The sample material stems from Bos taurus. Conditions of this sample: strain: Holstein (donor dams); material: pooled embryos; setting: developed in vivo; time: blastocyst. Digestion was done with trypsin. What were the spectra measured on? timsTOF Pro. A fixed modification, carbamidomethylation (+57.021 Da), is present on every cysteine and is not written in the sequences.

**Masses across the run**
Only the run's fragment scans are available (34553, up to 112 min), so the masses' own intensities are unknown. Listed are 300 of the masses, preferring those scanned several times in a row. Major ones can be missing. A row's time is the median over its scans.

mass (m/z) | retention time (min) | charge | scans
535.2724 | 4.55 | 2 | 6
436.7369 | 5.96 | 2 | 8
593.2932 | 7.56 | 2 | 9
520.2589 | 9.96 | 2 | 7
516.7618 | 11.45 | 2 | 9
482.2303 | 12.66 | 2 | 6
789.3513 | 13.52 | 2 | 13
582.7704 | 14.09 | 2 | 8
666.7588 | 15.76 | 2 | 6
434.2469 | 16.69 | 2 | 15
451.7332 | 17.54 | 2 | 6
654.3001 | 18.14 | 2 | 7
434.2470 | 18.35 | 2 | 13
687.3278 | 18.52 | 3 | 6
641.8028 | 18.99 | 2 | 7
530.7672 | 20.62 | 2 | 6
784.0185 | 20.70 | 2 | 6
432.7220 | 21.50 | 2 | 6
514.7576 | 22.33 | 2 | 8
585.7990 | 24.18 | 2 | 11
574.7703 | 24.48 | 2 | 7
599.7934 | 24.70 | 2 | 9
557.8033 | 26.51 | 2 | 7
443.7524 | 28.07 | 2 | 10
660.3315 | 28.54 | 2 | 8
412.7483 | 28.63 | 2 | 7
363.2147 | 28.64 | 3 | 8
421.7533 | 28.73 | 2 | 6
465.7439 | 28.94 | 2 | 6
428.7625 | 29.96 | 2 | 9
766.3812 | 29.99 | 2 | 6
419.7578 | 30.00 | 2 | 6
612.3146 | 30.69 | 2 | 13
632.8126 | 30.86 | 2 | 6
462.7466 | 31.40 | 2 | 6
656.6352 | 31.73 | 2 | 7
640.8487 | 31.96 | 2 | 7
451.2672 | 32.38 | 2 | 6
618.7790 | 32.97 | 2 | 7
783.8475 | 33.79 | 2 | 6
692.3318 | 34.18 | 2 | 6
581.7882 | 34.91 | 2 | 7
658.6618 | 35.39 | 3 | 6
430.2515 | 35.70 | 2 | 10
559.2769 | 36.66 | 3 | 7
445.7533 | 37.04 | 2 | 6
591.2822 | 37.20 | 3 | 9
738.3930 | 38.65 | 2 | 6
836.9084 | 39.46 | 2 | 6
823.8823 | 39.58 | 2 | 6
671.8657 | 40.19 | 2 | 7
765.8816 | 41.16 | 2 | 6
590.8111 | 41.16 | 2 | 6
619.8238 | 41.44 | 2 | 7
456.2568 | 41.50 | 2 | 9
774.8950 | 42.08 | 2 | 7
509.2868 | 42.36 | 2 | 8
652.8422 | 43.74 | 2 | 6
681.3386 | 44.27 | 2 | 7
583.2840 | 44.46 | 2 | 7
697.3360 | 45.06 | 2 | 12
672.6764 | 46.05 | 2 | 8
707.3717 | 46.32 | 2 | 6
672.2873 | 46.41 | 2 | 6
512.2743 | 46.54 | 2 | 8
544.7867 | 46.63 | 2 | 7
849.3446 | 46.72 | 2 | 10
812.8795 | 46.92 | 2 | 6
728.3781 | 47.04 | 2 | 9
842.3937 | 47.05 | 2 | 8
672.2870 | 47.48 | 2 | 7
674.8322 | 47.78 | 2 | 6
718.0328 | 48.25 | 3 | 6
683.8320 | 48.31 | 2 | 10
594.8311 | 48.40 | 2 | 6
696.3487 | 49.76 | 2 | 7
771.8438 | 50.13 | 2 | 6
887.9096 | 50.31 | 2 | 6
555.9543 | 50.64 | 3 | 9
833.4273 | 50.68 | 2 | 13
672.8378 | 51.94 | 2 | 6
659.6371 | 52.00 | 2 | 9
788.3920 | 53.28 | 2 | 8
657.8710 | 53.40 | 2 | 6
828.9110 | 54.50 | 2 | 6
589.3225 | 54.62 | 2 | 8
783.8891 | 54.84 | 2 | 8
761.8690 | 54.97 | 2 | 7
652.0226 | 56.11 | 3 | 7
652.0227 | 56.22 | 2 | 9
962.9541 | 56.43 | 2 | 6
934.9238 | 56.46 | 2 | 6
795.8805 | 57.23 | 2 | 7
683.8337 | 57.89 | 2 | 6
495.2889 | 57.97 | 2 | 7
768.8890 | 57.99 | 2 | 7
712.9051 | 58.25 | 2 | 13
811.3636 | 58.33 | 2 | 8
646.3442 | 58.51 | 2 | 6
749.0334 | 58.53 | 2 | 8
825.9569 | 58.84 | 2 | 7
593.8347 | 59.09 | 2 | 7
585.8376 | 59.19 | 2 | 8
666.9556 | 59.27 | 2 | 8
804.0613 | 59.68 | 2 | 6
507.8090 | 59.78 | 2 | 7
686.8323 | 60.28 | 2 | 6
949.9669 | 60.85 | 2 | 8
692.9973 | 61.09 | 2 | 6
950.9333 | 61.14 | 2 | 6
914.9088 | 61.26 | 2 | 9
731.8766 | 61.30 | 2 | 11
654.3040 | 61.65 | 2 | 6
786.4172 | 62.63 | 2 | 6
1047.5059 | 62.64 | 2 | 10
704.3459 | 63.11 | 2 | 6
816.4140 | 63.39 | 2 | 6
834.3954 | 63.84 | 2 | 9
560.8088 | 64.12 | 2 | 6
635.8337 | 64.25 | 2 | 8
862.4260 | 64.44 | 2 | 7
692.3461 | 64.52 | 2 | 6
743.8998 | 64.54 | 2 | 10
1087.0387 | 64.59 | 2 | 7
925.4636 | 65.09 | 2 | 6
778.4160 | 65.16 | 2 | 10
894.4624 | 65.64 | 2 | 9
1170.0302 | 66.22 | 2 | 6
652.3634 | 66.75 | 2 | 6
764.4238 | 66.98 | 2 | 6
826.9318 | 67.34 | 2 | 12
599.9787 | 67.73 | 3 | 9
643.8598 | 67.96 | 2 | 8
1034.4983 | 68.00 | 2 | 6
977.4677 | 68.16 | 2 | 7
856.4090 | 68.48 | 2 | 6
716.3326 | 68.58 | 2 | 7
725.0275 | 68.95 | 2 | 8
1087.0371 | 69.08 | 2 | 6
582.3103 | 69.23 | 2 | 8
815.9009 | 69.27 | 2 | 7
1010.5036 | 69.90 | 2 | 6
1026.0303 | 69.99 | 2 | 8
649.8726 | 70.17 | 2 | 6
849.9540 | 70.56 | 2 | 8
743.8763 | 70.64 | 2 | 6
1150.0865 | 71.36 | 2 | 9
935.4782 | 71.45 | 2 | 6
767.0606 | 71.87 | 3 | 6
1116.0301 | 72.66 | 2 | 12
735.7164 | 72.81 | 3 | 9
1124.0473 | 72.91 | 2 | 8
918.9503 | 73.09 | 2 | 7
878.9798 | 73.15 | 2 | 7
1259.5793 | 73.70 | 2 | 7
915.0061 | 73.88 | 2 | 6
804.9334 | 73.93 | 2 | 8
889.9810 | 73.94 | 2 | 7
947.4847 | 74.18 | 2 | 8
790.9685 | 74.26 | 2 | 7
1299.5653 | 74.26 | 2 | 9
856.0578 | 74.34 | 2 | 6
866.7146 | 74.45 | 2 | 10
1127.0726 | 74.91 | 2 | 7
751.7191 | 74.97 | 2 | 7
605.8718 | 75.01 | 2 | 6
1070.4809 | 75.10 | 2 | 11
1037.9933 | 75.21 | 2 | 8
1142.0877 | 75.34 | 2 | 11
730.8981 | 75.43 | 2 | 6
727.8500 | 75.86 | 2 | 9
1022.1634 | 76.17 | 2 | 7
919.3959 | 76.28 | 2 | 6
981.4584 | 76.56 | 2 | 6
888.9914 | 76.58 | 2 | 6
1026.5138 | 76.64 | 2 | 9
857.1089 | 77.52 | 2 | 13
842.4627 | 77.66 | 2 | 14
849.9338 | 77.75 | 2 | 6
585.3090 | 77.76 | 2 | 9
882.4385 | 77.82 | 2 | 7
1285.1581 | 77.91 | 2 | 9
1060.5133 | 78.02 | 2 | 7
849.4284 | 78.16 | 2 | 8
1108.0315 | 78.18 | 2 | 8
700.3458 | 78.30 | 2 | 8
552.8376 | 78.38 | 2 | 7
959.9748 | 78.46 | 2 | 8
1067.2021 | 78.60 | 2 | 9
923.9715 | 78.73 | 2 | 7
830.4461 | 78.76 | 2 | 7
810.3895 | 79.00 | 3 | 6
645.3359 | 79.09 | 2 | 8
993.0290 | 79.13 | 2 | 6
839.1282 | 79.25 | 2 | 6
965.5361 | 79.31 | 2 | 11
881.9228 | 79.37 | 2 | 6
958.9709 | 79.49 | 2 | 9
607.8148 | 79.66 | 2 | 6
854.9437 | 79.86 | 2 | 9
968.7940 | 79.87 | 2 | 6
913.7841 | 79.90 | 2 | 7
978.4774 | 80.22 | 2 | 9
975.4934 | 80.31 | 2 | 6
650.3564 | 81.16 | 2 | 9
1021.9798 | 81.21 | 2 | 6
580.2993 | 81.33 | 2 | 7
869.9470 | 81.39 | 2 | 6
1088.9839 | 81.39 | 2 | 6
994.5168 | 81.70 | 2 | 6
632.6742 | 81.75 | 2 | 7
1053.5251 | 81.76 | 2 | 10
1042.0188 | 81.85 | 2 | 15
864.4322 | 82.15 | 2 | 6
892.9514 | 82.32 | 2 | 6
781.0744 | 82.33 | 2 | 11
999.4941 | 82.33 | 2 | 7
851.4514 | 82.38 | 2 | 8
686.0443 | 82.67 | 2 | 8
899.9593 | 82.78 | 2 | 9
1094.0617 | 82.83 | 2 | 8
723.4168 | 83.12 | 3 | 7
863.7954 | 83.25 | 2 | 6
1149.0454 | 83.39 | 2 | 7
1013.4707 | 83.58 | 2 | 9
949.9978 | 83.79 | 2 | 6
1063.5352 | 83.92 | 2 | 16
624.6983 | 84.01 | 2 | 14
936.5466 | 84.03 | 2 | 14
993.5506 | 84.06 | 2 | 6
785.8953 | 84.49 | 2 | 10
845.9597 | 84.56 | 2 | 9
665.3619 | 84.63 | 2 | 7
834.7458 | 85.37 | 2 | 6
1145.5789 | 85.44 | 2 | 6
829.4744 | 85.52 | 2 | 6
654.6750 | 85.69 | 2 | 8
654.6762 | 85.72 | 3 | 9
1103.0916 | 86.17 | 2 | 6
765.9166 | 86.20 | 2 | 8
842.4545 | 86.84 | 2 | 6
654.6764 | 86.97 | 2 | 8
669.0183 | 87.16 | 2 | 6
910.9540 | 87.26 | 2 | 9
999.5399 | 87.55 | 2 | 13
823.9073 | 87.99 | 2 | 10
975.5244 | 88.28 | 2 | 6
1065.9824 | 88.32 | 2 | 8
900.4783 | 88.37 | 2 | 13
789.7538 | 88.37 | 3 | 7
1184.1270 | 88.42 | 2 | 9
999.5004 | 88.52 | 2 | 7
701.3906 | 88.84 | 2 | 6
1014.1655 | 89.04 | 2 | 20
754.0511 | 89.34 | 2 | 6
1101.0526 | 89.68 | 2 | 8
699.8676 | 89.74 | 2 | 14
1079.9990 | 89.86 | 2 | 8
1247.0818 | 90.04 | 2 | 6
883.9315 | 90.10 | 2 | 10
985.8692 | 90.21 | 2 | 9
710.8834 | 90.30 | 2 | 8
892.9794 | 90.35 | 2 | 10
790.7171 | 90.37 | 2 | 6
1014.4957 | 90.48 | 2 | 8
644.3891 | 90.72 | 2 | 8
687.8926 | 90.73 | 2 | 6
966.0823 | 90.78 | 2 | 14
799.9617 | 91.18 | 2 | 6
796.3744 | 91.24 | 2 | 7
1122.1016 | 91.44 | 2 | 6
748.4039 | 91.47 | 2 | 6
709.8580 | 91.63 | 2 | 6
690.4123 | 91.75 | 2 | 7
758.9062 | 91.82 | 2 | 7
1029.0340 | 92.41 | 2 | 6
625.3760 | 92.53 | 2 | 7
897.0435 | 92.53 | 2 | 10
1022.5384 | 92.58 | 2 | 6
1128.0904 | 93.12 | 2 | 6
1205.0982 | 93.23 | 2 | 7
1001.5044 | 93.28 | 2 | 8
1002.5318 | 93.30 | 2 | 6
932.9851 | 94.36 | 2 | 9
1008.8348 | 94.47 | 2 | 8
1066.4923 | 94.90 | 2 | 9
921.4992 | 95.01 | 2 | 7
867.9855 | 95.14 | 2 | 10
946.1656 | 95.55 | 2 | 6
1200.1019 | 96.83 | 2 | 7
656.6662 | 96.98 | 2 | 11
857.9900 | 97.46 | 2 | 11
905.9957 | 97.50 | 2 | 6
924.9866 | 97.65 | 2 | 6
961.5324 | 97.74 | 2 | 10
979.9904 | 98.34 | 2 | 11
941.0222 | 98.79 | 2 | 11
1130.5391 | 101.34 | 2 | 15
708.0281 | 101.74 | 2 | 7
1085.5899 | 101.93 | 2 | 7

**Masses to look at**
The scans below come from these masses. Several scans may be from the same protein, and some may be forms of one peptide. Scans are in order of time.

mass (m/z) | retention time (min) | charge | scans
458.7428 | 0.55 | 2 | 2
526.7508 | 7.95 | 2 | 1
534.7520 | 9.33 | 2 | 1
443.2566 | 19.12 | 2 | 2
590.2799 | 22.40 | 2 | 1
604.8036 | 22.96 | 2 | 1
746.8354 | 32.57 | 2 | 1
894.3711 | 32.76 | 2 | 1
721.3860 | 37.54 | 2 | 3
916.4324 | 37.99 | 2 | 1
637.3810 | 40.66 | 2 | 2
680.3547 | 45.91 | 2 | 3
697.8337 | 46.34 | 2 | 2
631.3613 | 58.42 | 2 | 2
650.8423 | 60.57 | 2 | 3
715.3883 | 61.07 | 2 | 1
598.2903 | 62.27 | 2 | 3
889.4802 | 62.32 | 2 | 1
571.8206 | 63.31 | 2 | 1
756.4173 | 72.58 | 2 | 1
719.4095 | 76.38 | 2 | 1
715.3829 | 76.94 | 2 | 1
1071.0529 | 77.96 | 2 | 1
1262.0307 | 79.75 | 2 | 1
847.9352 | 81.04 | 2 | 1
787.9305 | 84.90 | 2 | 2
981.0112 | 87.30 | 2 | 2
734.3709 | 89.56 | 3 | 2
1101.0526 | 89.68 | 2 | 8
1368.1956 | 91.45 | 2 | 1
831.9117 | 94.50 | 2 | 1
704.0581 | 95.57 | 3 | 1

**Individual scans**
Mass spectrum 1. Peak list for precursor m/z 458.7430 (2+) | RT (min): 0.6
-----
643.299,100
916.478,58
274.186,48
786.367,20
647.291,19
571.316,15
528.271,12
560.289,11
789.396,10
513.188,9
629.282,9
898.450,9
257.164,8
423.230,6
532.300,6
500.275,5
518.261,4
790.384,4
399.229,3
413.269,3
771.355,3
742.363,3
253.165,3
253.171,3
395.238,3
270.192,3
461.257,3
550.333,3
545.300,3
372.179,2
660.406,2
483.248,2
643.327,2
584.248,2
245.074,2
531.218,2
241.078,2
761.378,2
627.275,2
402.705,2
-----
Annotation: 643.299 = b5+, 916.478 = precursor+, 274.186 = y2+, 786.367 = y6-NH3+, 647.291 = y5+, 528.271 = b4+, 629.282 = y5-H2O+, 257.164 = y2-NH3+, 500.275 = a4+, 518.261 = y4+, 399.229 = b3+, 742.363 = b6+, 253.165 = b2-NH3+, 270.192 = b2+, 372.179 = y3-NH3+, 245.074 = ED internal
Suggested sequence: LREEDVR (prob. 0.99)
From: a variant or close relative of NACHT, LRR and PYD domains-containing protein 5 (NLRP5, Q647I9)

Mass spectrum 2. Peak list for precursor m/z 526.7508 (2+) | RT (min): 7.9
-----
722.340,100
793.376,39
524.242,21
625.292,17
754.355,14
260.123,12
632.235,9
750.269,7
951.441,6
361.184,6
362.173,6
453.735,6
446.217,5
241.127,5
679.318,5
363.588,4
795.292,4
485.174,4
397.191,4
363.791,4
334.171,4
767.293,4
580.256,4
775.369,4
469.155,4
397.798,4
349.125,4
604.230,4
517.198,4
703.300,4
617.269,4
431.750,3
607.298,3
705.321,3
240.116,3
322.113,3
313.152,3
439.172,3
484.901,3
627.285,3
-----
Annotation: 722.340 = y6+, 793.376 = y7+, 524.242 = y4+, 625.292 = y5+, 260.123 = b3+, 951.441 = y9+, 361.184 = y3+, 397.191 = y7++, 775.369 = y7-H2O+, 705.321 = y6-NH3+, 313.152 = y5++
Suggested sequence: TGTAPTYEGR (prob. 0.99)
From: Plakophilin-2 (PKP2, A4IF71)

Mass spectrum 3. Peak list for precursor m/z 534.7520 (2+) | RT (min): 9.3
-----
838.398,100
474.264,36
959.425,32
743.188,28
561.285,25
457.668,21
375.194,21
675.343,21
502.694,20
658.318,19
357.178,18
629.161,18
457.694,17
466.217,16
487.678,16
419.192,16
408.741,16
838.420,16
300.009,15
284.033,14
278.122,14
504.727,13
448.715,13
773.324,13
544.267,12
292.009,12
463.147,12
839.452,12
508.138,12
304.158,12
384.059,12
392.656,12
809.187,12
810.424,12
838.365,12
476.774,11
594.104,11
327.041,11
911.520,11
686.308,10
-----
Annotation: 838.398 = y7+, 474.264 = y4+, 561.285 = y5+, 375.194 = y3+, 675.343 = y6+, 658.318 = y6-NH3+, 357.178 = y3-H2O+, 544.267 = y5-NH3+, 304.158 = y2+
Suggested sequence: TEYNSVAER (prob. 0.90)
From: Structural maintenance of chromosomes protein (SMC4, E1BMZ9)

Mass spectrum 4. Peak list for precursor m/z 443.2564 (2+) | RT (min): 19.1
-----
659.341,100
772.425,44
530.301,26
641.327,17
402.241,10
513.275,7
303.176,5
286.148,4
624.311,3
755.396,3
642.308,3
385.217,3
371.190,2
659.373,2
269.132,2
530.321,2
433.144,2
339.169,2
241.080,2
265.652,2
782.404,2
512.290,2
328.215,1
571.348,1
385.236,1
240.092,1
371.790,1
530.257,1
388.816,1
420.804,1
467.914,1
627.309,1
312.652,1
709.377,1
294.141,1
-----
Annotation: 659.341 = y5+, 772.425 = y6+, 530.301 = y4+, 641.327 = y5-H2O+, 402.241 = y3+, 513.275 = y4-NH3+, 303.176 = y2+, 286.148 = y2-NH3+, 755.396 = y6-NH3+, 642.308 = y5-NH3+, 385.217 = y3-NH3+, 371.190 = LEQ internal, 265.652 = y4++, 512.290 = y4-H2O+, 328.215 = a3+
Suggested sequence: LLEQVQR (prob. 0.99)
From: NACHT, LRR and PYD domains-containing protein 5 (NLRP5, Q647I9)

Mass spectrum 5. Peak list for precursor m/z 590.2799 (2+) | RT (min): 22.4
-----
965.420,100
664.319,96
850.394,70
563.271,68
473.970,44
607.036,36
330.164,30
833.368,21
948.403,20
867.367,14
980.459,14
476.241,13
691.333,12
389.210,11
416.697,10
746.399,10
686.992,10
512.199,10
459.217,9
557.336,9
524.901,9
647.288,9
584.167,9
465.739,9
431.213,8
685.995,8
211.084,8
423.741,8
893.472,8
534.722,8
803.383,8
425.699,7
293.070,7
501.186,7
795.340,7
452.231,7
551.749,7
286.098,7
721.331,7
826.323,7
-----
Annotation: 965.420 = y8+, 664.319 = y6+, 850.394 = y7+, 563.271 = y5+, 330.164 = b3+, 833.368 = y7-NH3+, 948.403 = y8-NH3+, 476.241 = y4+, 389.210 = y3+, 416.697 = y7-H2O++, 459.217 = y4-NH3+, 647.288 = y6-NH3+, 425.699 = y7++
Suggested sequence: TLDWTSSNQK (prob. 0.99)
From: Alpha-galactosidase (GLA, E1B725)

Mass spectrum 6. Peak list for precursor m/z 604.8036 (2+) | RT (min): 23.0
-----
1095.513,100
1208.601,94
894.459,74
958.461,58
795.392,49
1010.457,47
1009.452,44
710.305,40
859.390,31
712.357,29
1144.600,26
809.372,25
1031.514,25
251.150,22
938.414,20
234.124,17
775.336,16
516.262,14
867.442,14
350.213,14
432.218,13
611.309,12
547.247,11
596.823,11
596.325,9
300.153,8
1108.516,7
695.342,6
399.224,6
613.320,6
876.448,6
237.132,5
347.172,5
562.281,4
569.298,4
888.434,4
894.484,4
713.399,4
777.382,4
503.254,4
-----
Annotation: 1095.513 = y9+, 1208.601 = precursor+, 894.459 = y8-CH4SO+, 958.461 = y8+, 795.392 = y7-CH4SO+, 859.390 = y7+, 712.357 = y6+, 1031.514 = y9-CH4SO+, 251.150 = b2+, 350.213 = b3+, 611.309 = y5+
Suggested sequence: IHVM[+15.9949]TTFSTR (prob. 0.99)
From: NACHT, LRR and PYD domains-containing protein 5 (NLRP5, Q647I9)
Apparently also in the isolation window: VVAEVYDQER, charge 2, m/z 604.30; its peaks: 432.218 = y3+, 710.305 = y5+, 809.372 = y6+, 938.414 = y7+, 1009.452 = y8+, 1108.516 = y9+

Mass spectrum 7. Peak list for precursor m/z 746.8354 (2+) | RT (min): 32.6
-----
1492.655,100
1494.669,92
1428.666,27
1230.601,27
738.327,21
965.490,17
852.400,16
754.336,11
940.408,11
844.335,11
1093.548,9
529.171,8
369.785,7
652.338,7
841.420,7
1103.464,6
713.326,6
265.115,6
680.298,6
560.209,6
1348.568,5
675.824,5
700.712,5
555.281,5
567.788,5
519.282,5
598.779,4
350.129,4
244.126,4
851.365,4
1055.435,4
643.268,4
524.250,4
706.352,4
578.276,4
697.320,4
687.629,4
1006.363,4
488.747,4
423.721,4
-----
Annotation: 1492.655 = precursor+, 1230.601 = y10+, 738.327 = precursor-NH3++, 965.490 = y8+, 852.400 = y7+, 754.336 = b6+, 940.408 = b8+, 1093.548 = y9+, 1103.464 = b9+, 350.129 = DAY internal, 244.126 = y2-NH3+, 851.365 = b7-H2O+
Suggested sequence: DM[+15.9949]HQILDAYENK (prob. 0.99)
From: Tryptophan--tRNA ligase, cytoplasmic (WARS1, P17248)

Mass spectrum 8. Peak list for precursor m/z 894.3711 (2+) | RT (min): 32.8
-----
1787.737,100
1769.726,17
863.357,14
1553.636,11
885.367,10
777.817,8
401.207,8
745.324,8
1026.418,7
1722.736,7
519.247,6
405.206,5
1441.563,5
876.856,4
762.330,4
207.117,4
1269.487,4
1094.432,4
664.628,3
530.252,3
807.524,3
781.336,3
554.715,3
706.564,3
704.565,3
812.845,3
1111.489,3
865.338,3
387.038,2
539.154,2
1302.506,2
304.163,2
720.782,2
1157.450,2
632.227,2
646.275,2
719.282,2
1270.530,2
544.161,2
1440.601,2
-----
Annotation: 1787.737 = precursor+, 863.357 = y7+, 1553.636 = y13+, 885.367 = precursor-H2O++, 401.207 = y3+, 745.324 = b7-NH3+, 1026.418 = y8+, 519.247 = b5+, 405.206 = b4+, 762.330 = b7+, 1269.487 = y10+, 1094.432 = b10-NH3+, 530.252 = y4+, 812.845 = y14++, 1111.489 = b10+, 304.163 = y2+, 720.782 = y12++
Suggested sequence: YAIGNNEYGEM[+15.9949]EPER (prob. 0.99)
From: [Pyruvate dehydrogenase [acetyl-transferring]]-phosphatase 2, mitochondrial (PDP2, G3N1T9)

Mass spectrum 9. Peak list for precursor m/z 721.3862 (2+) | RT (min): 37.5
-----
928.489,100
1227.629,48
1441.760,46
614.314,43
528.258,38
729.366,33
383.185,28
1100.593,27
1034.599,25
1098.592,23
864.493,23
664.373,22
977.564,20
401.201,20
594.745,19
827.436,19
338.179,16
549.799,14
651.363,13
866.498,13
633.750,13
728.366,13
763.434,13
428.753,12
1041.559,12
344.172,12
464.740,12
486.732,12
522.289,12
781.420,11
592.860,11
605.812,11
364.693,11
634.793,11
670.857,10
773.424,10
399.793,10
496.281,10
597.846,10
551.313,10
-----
Annotation: 928.489 = y8+, 1227.629 = y11+, 1441.760 = precursor+, 614.314 = y11++, 528.258 = y4+, 383.185 = b4-H2O+, 1098.592 = y10+, 864.493 = y8-CH4SO+, 664.373 = y6-CH4SO+, 977.564 = y9-CH4SO+, 401.201 = b4+, 827.436 = y7+, 338.179 = TVH internal, 549.799 = y10++, 728.366 = y6+, 1041.559 = y9+, 464.740 = y8++, 605.812 = y11-NH3++, 364.693 = y6++, 670.857 = y12++, 496.281 = b5-H2O+
Suggested sequence: TIEGITVTVHM[+15.9949]PK (prob. 0.99)
From: AP-3 complex subunit mu-1 (AP3M1, Q24K11)

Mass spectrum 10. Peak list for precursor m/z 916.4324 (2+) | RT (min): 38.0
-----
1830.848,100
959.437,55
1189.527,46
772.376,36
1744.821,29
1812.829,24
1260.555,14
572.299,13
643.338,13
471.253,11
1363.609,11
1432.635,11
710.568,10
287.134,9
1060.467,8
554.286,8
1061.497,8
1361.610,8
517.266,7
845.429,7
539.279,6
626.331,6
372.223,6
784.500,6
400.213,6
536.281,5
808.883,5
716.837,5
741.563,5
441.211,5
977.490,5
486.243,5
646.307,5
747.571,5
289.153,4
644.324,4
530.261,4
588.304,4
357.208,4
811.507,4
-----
Annotation: 959.437 = y8+, 1189.527 = y10+, 772.376 = b8+, 1744.821 = y16+, 1260.555 = y11+, 572.299 = b6+, 643.338 = b7+, 471.253 = b5+, 1432.635 = y13+, 287.134 = b3+, 1060.467 = y9+, 554.286 = b6-H2O+, 1361.610 = y12+, 517.266 = y4+, 372.223 = a4+, 400.213 = b4+, 808.883 = y15++, 716.837 = y13++, 646.307 = y5+, 357.208 = ALAT internal
Suggested sequence: SQALATAETPSEEIDNR (prob. 0.99)
From: Structural maintenance of chromosomes protein (SMC4, E1BMZ9)

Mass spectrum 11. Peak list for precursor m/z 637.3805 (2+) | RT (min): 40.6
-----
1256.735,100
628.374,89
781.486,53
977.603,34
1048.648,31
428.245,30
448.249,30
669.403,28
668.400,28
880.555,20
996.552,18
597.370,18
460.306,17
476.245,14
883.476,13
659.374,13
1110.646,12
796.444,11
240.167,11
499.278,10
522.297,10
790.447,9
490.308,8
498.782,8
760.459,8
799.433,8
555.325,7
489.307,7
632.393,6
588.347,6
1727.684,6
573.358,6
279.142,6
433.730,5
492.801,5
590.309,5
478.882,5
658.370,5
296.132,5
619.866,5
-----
Annotation: 628.374 = precursor-H2O++, 781.486 = y7+, 977.603 = y9+, 1048.648 = y10+, 668.400 = y6+, 880.555 = y8+, 996.552 = b10-H2O+, 597.370 = y5+, 460.306 = y4+, 476.245 = b5-NH3+, 883.476 = b9-H2O+, 659.374 = b7-H2O+, 1110.646 = b11-NH3+, 796.444 = b8-H2O+, 499.278 = b10-NH3++, 498.782 = b10-H2O++, 555.325 = b11-H2O++, 489.307 = y9++, 588.347 = b6-H2O+, 573.358 = y11++, 279.142 = b3-H2O+, 296.132 = AHS internal
Suggested sequence: QPAPVLAHSLLK (prob. 0.99)
From: NACHT, LRR and PYD domains-containing protein 5 (NLRP5, Q647I9)

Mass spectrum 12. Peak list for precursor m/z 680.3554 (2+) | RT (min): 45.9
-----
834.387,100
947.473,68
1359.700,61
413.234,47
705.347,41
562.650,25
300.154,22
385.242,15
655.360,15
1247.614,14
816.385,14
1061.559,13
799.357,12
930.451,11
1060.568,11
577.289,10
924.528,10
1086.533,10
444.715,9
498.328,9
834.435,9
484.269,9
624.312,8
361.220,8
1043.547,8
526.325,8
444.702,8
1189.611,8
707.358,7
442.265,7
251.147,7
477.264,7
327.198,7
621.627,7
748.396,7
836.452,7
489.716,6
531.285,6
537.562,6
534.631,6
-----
Annotation: 834.387 = y7+, 947.473 = y8+, 1359.700 = precursor+, 413.234 = b4+, 705.347 = y6+, 300.154 = b3+, 385.242 = a4+, 655.360 = b6+, 816.385 = y7-H2O+, 930.451 = y8-NH3+, 1060.568 = y9+, 577.289 = y5+, 498.328 = a5+, 484.269 = LLEQ internal, 1043.547 = y9-NH3+, 526.325 = b5+, 1189.611 = y10+
Suggested sequence: IGELLEQDSVTR (prob. 0.99)
From: ADP-ribosylhydrolase ARH3 (ADPRS, Q3SYV9)

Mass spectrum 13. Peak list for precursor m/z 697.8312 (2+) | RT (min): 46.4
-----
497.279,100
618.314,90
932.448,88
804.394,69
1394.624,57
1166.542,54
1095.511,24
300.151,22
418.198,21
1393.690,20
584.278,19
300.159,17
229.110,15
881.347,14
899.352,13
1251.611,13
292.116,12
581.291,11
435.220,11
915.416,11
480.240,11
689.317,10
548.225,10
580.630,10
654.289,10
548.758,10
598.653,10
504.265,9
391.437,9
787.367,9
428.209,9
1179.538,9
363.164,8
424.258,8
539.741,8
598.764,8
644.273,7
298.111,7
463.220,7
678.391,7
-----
Annotation: 618.314 = y5+, 932.448 = y7+, 804.394 = y6+, 1166.542 = y9+, 1095.511 = y8+, 418.198 = y3+, 300.159 = b3+, 435.220 = a4+, 915.416 = y7-NH3+, 689.317 = precursor-NH3++, 787.367 = y6-NH3+, 363.164 = AYQ internal, 539.741 = y8-NH3++, 463.220 = b4+
Suggested sequence: VEAYQWSINER (prob. 0.99)
From: Phospholipase A-2-activating protein (PLAA, A7Z055)

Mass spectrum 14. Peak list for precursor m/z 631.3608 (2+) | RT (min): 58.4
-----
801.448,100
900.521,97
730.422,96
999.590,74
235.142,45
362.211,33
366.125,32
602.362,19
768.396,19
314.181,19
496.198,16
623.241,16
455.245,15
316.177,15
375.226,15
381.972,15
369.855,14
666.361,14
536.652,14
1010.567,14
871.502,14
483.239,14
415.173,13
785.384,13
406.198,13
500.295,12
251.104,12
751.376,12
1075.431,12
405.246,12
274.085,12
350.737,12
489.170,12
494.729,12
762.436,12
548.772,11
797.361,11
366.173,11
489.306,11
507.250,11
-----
Annotation: 801.448 = y7+, 900.521 = y8+, 730.422 = y6+, 999.590 = y9+, 235.142 = a2+, 362.211 = b3+, 602.362 = y5+, 500.295 = y9++
Suggested sequence: YVVVAQLNLSR (prob. 0.99)
From: NHL repeat-containing protein 3 (NHLRC3, A0A3Q1LRT0)

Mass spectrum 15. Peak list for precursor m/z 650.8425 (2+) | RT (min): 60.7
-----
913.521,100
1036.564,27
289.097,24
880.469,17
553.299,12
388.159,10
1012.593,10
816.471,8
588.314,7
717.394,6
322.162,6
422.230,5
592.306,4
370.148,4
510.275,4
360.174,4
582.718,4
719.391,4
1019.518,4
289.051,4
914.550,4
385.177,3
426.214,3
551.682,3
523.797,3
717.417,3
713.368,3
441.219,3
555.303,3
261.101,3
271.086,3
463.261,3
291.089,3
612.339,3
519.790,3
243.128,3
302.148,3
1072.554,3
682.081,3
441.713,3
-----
Annotation: 913.521 = y8+, 289.097 = b2+, 388.159 = b3+, 1012.593 = y9+, 816.471 = y7+, 370.148 = b3-H2O+, 360.174 = a3+, 717.417 = y6+, 261.101 = a2+, 271.086 = b2-H2O+
Suggested sequence: CQVPVVCALVR (prob. 0.90)
From: NACHT, LRR and PYD domains-containing protein 5 (NLRP5, Q647I9)

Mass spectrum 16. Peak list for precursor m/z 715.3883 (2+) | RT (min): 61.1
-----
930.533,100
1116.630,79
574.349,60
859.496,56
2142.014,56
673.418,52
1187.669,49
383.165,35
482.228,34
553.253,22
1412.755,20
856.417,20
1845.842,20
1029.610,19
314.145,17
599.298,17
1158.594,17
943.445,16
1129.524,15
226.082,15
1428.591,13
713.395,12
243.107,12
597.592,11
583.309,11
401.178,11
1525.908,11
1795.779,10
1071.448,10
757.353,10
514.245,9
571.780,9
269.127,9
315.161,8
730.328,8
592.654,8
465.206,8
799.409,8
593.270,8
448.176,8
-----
Annotation: 930.533 = y9+, 1116.630 = y11+, 574.349 = y6+, 859.496 = y8+, 673.418 = y7+, 1187.669 = y12+, 383.165 = b4-H2O+, 482.228 = b5-H2O+, 856.417 = b8+, 1029.610 = y10+, 314.145 = b3+, 226.082 = b2-NH3+, 243.107 = b2+, 401.178 = b4+, 757.353 = b7+, 315.161 = GSVA internal
Suggested sequence: NQASVAWVGSVAIK (prob. 0.99)
From: Sphingomyelin phosphodiesterase (SMPD1, Q0VD19)

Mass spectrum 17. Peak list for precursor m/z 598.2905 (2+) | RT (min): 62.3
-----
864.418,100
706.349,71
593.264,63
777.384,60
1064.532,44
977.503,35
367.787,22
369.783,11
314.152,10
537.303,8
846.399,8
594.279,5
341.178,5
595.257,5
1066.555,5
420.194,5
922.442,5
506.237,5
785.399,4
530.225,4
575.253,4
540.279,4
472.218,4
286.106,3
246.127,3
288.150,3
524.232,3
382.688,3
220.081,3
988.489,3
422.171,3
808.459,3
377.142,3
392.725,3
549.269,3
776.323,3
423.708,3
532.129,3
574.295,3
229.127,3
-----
Annotation: 864.418 = y8+, 706.349 = y6+, 593.264 = y5+, 777.384 = y7+, 1064.532 = y10+, 977.503 = y9+, 314.152 = b3-H2O+, 846.399 = y8-H2O+, 506.237 = y4+, 575.253 = y5-H2O+, 472.218 = b5-H2O+, 423.708 = y8-H2O++, 229.127 = y2-NH3+
Suggested sequence: MSLSALSEMAR (prob. 0.99)
From: NACHT, LRR and PYD domains-containing protein 5 (NLRP5, Q647I9)

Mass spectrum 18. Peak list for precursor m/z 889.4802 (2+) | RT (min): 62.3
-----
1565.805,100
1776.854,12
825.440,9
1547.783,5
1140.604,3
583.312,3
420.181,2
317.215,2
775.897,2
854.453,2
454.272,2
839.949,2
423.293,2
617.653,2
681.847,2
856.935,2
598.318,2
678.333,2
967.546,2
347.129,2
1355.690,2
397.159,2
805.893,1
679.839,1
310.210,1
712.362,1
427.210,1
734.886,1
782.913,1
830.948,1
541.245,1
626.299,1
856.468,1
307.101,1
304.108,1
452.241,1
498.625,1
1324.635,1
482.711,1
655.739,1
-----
Annotation: 1565.805 = y14+, 825.440 = y7+, 1547.783 = y14-H2O+, 583.312 = y5+, 317.215 = y3+, 854.453 = b8+, 454.272 = y4+, 839.949 = y15++, 423.293 = b4+, 678.333 = y12++, 310.210 = b3+, 712.362 = y6+, 734.886 = y13++, 830.948 = y15-H2O++
Suggested sequence: VIPLTDNTVIEEHLGK (prob. 0.99)
From: Ribosomal protein L7 like 1 (RPL7L1, A0A3Q1LLN9)

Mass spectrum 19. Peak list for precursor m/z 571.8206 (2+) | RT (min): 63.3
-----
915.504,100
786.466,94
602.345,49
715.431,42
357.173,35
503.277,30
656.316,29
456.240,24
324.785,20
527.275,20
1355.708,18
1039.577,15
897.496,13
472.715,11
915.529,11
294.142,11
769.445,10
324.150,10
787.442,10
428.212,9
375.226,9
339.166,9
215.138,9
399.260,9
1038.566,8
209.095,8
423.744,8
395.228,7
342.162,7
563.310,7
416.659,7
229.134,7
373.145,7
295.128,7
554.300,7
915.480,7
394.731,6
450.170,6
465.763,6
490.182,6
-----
Annotation: 915.504 = y8+, 786.466 = y7+, 602.345 = y5+, 715.431 = y6+, 357.173 = b3+, 503.277 = y4+, 456.240 = IVQD internal, 897.496 = y8-H2O+, 769.445 = y7-NH3+, 428.212 = b4+, 339.166 = b3-H2O+, 563.310 = precursor-NH3++
Suggested sequence: NLEAIVQDIK (prob. 0.99)
From: Malic enzyme (ME1, B8YB77)

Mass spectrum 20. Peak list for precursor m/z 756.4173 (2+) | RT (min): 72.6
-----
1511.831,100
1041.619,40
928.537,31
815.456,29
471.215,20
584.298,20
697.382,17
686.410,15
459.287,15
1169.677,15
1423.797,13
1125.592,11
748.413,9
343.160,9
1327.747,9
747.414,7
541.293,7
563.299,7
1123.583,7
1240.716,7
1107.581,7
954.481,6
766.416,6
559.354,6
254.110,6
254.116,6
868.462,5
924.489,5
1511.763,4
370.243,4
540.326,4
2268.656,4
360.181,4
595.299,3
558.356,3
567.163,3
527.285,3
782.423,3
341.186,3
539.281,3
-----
Annotation: 1511.831 = precursor+, 1041.619 = y9+, 928.537 = y8+, 815.456 = y7+, 471.215 = b5+, 584.298 = b6+, 697.382 = b7+, 686.410 = y6+, 459.287 = y4+, 1169.677 = y10+, 343.160 = b4+, 1327.747 = y12+, 747.414 = precursor-H2O++, 1240.716 = y11+, 954.481 = b9+, 254.110 = b3-H2O+, 370.243 = y3-H2O+, 558.356 = y5+
Suggested sequence: SPSAQLLEQVAQLK (prob. 0.99)
From: Dynactin subunit 1 (DCTN1, A0A3Q1LJA4)

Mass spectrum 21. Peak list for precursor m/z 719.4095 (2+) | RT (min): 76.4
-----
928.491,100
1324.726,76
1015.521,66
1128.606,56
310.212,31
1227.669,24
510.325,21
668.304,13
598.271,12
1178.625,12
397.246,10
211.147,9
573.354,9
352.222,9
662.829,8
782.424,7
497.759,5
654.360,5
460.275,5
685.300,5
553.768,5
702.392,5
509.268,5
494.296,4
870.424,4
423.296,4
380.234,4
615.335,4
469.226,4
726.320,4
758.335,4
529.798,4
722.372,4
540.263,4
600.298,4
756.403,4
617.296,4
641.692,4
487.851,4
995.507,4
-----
Annotation: 928.491 = y8+, 1324.726 = y12+, 1015.521 = y9+, 1128.606 = y10+, 310.212 = b3+, 1227.669 = y11+, 510.325 = b5+, 598.271 = PEELE internal, 1178.625 = b11+, 211.147 = b2+, 573.354 = y5+, 654.360 = y12-NH3++, 460.275 = y4+, 702.392 = y6+, 494.296 = PVLSP internal, 423.296 = b4+, 469.226 = PEEL internal
Suggested sequence: IPVLSPEELEAIK (prob. 0.99)
From: Structural maintenance of chromosomes protein (SMC4, E1BMZ9)

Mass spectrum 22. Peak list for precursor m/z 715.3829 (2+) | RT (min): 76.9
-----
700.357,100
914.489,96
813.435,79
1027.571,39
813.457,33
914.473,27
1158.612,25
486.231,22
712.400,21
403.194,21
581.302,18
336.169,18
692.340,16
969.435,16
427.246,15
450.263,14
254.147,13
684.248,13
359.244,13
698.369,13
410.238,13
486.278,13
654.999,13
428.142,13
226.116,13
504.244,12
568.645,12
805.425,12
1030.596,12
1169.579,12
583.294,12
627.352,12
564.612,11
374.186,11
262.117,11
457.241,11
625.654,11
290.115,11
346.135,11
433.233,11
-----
Annotation: 700.357 = y6+, 914.489 = y8+, 813.435 = y7+, 1027.571 = y9+, 1158.612 = y10+, 712.400 = b7-H2O+, 403.194 = b4+, 254.147 = b3-H2O+, 457.241 = y4-NH3+, 290.115 = SAM internal
Suggested sequence: LSAMLTLPEDLAR (prob. 0.99)
From: [Pyruvate dehydrogenase [acetyl-transferring]]-phosphatase 2, mitochondrial (PDP2, G3N1T9)

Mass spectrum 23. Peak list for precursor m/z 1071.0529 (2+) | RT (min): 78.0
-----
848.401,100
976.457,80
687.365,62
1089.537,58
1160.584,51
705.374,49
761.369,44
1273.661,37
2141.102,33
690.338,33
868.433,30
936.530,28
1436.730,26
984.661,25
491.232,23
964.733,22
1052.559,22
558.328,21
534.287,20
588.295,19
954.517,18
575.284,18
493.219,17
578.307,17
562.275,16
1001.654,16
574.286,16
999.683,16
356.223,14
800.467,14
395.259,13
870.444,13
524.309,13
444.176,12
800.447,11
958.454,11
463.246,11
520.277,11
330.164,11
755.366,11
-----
Annotation: 848.401 = y9+, 976.457 = y10+, 687.365 = b6-H2O+, 1089.537 = y11+, 1160.584 = y12+, 705.374 = b6+, 761.369 = y8+, 1273.661 = y13+, 2141.102 = precursor+, 690.338 = y7+, 868.433 = b7+, 1436.730 = y14+, 491.232 = y5+, 1052.559 = b9+, 588.295 = b5-H2O+, 562.275 = y6+, 958.454 = y10-H2O+
Suggested sequence: IIEYSVYLAIQSAQAGGETK (prob. 0.99)
From: Host cell factor 1 (HCFC1, E1BGF3)

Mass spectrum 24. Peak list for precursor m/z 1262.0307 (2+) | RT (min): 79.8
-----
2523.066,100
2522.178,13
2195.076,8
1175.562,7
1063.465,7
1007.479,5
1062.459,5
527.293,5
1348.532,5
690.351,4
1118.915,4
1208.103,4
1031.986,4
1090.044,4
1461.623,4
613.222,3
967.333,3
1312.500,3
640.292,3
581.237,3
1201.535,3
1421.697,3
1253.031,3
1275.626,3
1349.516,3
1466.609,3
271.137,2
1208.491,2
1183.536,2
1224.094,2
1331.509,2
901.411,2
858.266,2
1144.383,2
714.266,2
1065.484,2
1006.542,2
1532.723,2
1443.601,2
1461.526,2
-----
Annotation: 2523.066 = precursor+, 1175.562 = y9+, 1063.465 = y8+ isotope, 1062.459 = y8+, 527.293 = y4+, 1348.532 = b11+, 690.351 = y5+, 1461.623 = b12+, 613.222 = b5+, 1253.031 = precursor-H2O++, 1331.509 = b11-NH3+, 714.266 = b6+, 1443.601 = b12-H2O+
Suggested sequence: SQM[+15.9949]YSTDYDQILPDCYPWPK (prob. 0.90)
From: Malic enzyme (ME1, B8YB77)

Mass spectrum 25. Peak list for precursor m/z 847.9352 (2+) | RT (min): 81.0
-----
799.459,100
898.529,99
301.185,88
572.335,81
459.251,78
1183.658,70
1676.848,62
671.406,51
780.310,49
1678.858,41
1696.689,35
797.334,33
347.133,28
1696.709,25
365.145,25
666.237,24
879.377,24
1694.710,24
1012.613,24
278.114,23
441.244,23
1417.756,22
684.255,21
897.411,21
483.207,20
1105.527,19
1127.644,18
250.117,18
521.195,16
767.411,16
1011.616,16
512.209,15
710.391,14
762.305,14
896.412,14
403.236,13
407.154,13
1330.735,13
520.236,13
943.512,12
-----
Annotation: 799.459 = y8+, 898.529 = y9+, 301.185 = y3+, 572.335 = y6+, 459.251 = y5+, 1183.658 = y12+, 671.406 = y7+, 780.310 = b7-NH3+, 797.334 = b7+, 347.133 = b3-H2O+, 365.145 = b3+, 666.237 = b6-H2O+, 879.377 = b8-NH3+, 278.114 = b2+, 441.244 = y5-H2O+, 1417.756 = y14+, 684.255 = b6+, 1105.527 = b10-H2O+, 250.117 = a2+, 1011.616 = y10+, 512.209 = b4+, 896.412 = b8+, 407.154 = SFGD internal, 1330.735 = y13+
Suggested sequence: YNSFGDLVQVLGTPGK (prob. 0.99)
From: NHL repeat-containing protein 3 (NHLRC3, A0A3Q1LRT0)

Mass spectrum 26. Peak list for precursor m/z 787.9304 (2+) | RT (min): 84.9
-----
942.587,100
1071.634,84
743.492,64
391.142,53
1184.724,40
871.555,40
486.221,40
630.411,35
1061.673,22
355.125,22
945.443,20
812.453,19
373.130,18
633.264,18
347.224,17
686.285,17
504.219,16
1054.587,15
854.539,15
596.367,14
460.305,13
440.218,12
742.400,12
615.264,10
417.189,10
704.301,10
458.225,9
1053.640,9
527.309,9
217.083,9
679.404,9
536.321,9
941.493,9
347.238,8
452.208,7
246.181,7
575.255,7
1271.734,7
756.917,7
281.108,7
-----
Annotation: 942.587 = y9+, 1071.634 = y10+, 743.492 = y7+, 391.142 = b4+, 1184.724 = y11+, 871.555 = y8+, 486.221 = b5-H2O+, 630.411 = y6+, 945.443 = b9+, 373.130 = b4-H2O+, 633.264 = b6+, 347.224 = y3+, 686.285 = b7-H2O+, 504.219 = b5+, 1054.587 = y10-NH3+, 854.539 = y8-NH3+, 460.305 = y4+, 615.264 = b6-H2O+, 704.301 = b7+, 1053.640 = y10-H2O+, 527.309 = y10-H2O++, 217.083 = b2+, 536.321 = y10++, 246.181 = y2+, 1271.734 = y12+
Suggested sequence: DTSSLEAQIVALTVK (prob. 0.99)
From: Small ribosomal subunit protein uS15m (MRPS15, P82913)

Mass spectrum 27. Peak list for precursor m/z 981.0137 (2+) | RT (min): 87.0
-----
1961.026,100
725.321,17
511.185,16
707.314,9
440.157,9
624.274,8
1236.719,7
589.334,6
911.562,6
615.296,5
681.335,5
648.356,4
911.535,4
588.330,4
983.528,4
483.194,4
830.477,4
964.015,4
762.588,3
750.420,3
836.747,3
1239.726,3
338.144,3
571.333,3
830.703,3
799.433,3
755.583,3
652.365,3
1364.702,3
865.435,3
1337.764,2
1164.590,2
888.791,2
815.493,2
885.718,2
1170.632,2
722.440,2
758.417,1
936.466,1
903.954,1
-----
Annotation: 1961.026 = precursor+, 725.321 = b6+, 511.185 = b4+, 707.314 = b6-H2O+, 440.157 = b3+, 624.274 = b5+, 1236.719 = y12+, 911.562 = y9+, 588.330 = y6+, 338.144 = EHA internal, 1337.764 = y13+
Suggested sequence: [+42.0106]-MEHAITPLDPLLPSGSLK (prob. 0.90)
From: Thiamine pyrophosphokinase 1 (TPK1, Q5E9T4)

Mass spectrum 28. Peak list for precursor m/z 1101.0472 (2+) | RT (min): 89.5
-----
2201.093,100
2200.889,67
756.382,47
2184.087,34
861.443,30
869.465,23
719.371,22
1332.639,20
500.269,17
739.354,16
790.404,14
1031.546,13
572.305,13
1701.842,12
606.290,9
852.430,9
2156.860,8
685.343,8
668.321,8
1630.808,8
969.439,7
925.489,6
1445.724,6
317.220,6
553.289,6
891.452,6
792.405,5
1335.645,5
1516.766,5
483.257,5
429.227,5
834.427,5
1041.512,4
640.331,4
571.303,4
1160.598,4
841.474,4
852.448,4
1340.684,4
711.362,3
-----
Annotation: 2201.093 = precursor+, 756.382 = b8+, 861.443 = y8+, 869.465 = b9+, 719.371 = y6+, 1332.639 = y13+, 500.269 = b5+, 739.354 = b8-NH3+, 790.404 = y7+, 1031.546 = y10+, 1701.842 = y17+, 606.290 = y5+, 685.343 = b7+, 668.321 = b7-NH3+, 1630.808 = y16+, 1445.724 = y14+, 317.220 = y3+, 553.289 = b6-H2O+, 1516.766 = y15+, 429.227 = b4+, 1041.512 = b11+, 571.303 = b6+, 1160.598 = y11+, 841.474 = a9+, 852.448 = b9-NH3+, 1340.684 = b14+
Suggested sequence: SLDLAANALGDEGIAALCEGLK (prob. 0.99)
From: NACHT, LRR and PYD domains-containing protein 5 (NLRP5, Q647I9)

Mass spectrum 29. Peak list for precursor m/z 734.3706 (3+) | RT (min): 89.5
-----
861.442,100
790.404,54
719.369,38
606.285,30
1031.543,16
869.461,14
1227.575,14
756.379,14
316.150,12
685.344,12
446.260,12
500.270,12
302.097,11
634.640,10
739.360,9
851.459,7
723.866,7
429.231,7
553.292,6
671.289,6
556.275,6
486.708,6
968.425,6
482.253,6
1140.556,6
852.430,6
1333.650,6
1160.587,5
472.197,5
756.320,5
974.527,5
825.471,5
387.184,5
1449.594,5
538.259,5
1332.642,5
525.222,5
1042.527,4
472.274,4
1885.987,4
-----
The same neutral mass as scan 28, in a different charge state and at about the same time. The peaks in common include scan 28's b9+, y5+, y6+, y7+, y8+, y10+, y11+ and y13+.
Annotation: 861.442 = y8+, 790.404 = y7+, 719.369 = y6+, 606.285 = y5+, 1031.543 = y10+, 869.461 = b9+, 1227.575 = b13+, 756.379 = b8+, 316.150 = b3+, 685.344 = b7+, 446.260 = y4+, 500.270 = b5+, 302.097 = GDE internal, 739.360 = b8-NH3+, 851.459 = b9-H2O+, 429.231 = b4+, 553.292 = b6-H2O+, 482.253 = b5-H2O+, 852.430 = b9-NH3+, 1333.650 = y13+ isotope, 1160.587 = y11+, 974.527 = y9+, 1332.642 = y13+, 472.274 = a5+
Suggested sequence: SLDLAANALGDEGIAALCEGLK (prob. 0.99)
From: NACHT, LRR and PYD domains-containing protein 5 (NLRP5, Q647I9)

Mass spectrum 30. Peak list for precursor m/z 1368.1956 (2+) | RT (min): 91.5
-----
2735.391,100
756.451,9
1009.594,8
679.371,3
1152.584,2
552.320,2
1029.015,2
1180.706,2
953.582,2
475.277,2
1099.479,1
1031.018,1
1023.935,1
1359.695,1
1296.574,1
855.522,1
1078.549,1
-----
Annotation: 2735.391 = precursor+, 756.451 = y8+, 1009.594 = y11+, 679.371 = b6+, 1029.015 = y21++, 475.277 = y5+, 1359.695 = precursor-NH3++, 1296.574 = b12+, 855.522 = y9+, 1078.549 = y22++
Suggested sequence: IVGYFVSGCDPTIM[+15.9949]GIGPVPAISGALK (prob. 0.60)
From: 3-ketoacyl-CoA thiolase, mitochondrial (ACAA2, Q3T0R7), if the peptide is right

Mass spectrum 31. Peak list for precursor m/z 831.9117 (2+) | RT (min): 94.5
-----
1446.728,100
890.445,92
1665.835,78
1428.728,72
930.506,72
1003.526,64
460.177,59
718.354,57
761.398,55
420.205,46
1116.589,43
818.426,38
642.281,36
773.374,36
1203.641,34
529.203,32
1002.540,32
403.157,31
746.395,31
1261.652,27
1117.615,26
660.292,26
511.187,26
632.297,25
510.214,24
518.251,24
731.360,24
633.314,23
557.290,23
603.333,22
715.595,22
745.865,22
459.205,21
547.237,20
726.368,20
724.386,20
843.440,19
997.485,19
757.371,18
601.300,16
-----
Annotation: 1446.728 = y13+, 890.445 = y8+, 1428.728 = y13-H2O+, 1003.526 = y9+, 460.177 = b4+, 761.398 = y7+, 420.205 = y4+, 1116.589 = y10+, 642.281 = b6-H2O+, 773.374 = b7+, 1203.641 = y11+, 529.203 = b5-H2O+, 403.157 = b3+, 660.292 = b6+, 632.297 = a6+
Suggested sequence: SEWGSLLEELVSEGK (prob. 0.99)
From: ATP-dependent 6-phosphofructokinase, liver type (PFKL, A1A4J1)
Apparently also in the isolation window: SLTDELALVDVLEDK, charge 2, m/z 830.43; its peaks: 603.333 = y5+, 718.354 = y6+, 843.440 = b8+, 930.506 = y8+

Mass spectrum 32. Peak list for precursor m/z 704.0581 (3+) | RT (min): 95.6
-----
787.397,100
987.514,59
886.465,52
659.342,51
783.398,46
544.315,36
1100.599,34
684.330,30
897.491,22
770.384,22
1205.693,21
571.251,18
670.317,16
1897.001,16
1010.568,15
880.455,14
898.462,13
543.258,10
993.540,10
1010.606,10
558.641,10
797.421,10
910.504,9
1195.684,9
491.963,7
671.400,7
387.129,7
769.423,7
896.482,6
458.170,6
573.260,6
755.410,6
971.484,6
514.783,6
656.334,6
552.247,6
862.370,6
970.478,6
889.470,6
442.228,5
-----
Annotation: 787.397 = y7+, 987.514 = y9+, 886.465 = y8+, 659.342 = y6+, 783.398 = b7+, 544.315 = y5+, 1100.599 = y10+, 684.330 = PECALL internal, 897.491 = b8+ isotope, 1205.693 = b11-H2O+, 571.251 = PECAL internal, 1897.001 = y17+, 387.129 = PEC internal, 896.482 = b8+, 971.484 = y9-NH3+ isotope, 970.478 = y9-NH3+
Suggested sequence: VLLPECALLLTVQDAGLQR isolated at M+1 (prob. 0.99)
From: NACHT, LRR and PYD domains-containing protein 5 (NLRP5, Q647I9)

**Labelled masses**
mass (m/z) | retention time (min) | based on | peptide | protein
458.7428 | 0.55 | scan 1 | LREEDVR | a variant or close relative of NLRP5
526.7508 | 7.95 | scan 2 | TGTAPTYEGR | PKP2
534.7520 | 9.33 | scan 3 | TEYNSVAER | SMC4
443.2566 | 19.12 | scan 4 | LLEQVQR | NLRP5
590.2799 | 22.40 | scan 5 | TLDWTSSNQK | GLA
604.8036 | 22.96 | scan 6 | IHVM[+15.9949]TTFSTR | NLRP5
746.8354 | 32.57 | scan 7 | DM[+15.9949]HQILDAYENK | WARS1
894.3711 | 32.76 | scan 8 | YAIGNNEYGEM[+15.9949]EPER | PDP2
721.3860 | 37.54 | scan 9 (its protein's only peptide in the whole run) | TIEGITVTVHM[+15.9949]PK | AP3M1 (rests on one peptide)
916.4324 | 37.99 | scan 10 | SQALATAETPSEEIDNR | SMC4
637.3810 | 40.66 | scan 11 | QPAPVLAHSLLK | NLRP5
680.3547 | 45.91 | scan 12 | IGELLEQDSVTR | ADPRS
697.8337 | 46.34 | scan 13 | VEAYQWSINER | PLAA
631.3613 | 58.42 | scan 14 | YVVVAQLNLSR | NHLRC3
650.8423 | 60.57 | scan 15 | CQVPVVCALVR | NLRP5
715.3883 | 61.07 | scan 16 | NQASVAWVGSVAIK | SMPD1
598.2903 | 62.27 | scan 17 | MSLSALSEMAR | NLRP5
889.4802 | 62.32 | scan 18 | VIPLTDNTVIEEHLGK | RPL7L1
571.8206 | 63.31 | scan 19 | NLEAIVQDIK | ME1
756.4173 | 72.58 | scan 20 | SPSAQLLEQVAQLK | DCTN1
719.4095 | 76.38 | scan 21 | IPVLSPEELEAIK | SMC4
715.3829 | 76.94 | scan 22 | LSAMLTLPEDLAR | PDP2
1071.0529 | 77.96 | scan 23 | IIEYSVYLAIQSAQAGGETK | HCFC1
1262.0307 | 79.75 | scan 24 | SQM[+15.9949]YSTDYDQILPDCYPWPK | ME1
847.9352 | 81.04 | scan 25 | YNSFGDLVQVLGTPGK | NHLRC3
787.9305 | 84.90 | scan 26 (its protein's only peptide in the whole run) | DTSSLEAQIVALTVK | MRPS15 (rests on one peptide)
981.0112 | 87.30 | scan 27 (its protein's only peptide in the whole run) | [+42.0106]-MEHAITPLDPLLPSGSLK | TPK1 (rests on one peptide)
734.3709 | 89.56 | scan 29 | SLDLAANALGDEGIAALCEGLK | NLRP5
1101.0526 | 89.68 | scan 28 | SLDLAANALGDEGIAALCEGLK | NLRP5
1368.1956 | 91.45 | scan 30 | IVGYFVSGCDPTIM[+15.9949]GIGPVPAISGALK (uncertain) | ACAA2, if the peptide is right
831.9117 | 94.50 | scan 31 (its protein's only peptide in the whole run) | SEWGSLLEELVSEGK | PFKL (rests on one peptide)
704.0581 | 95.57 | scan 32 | VLLPECALLLTVQDAGLQR isolated at M+1 | NLRP5

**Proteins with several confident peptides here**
- Scans 1, 4, 6, 11, 15, 17, 28, 29 and 32: 8 peptides of NACHT, LRR and PYD domains-containing protein 5 (NLRP5, Q647I9) or of its close relatives.
- Scans 3, 10 and 21: 3 peptides of Structural maintenance of chromosomes protein (SMC4, E1BMZ9). These scans cover residues 40-56, 868-876 and 1055-1067 of its 1288 residues.
- Scans 8 and 22: 2 peptides of [Pyruvate dehydrogenase [acetyl-transferring]]-phosphatase 2, mitochondrial (PDP2, G3N1T9). These scans cover residues 479-506 of its 531 residues.
- Scans 14 and 25: 2 peptides of NHL repeat-containing protein 3 (NHLRC3, A0A3Q1LRT0). These scans cover residues 140-155 and 273-283 of its 375 residues.
- Scans 19 and 24: 2 peptides of Malic enzyme (ME1, B8YB77). These scans cover residues 360-369 and 539-558 of its 568 residues.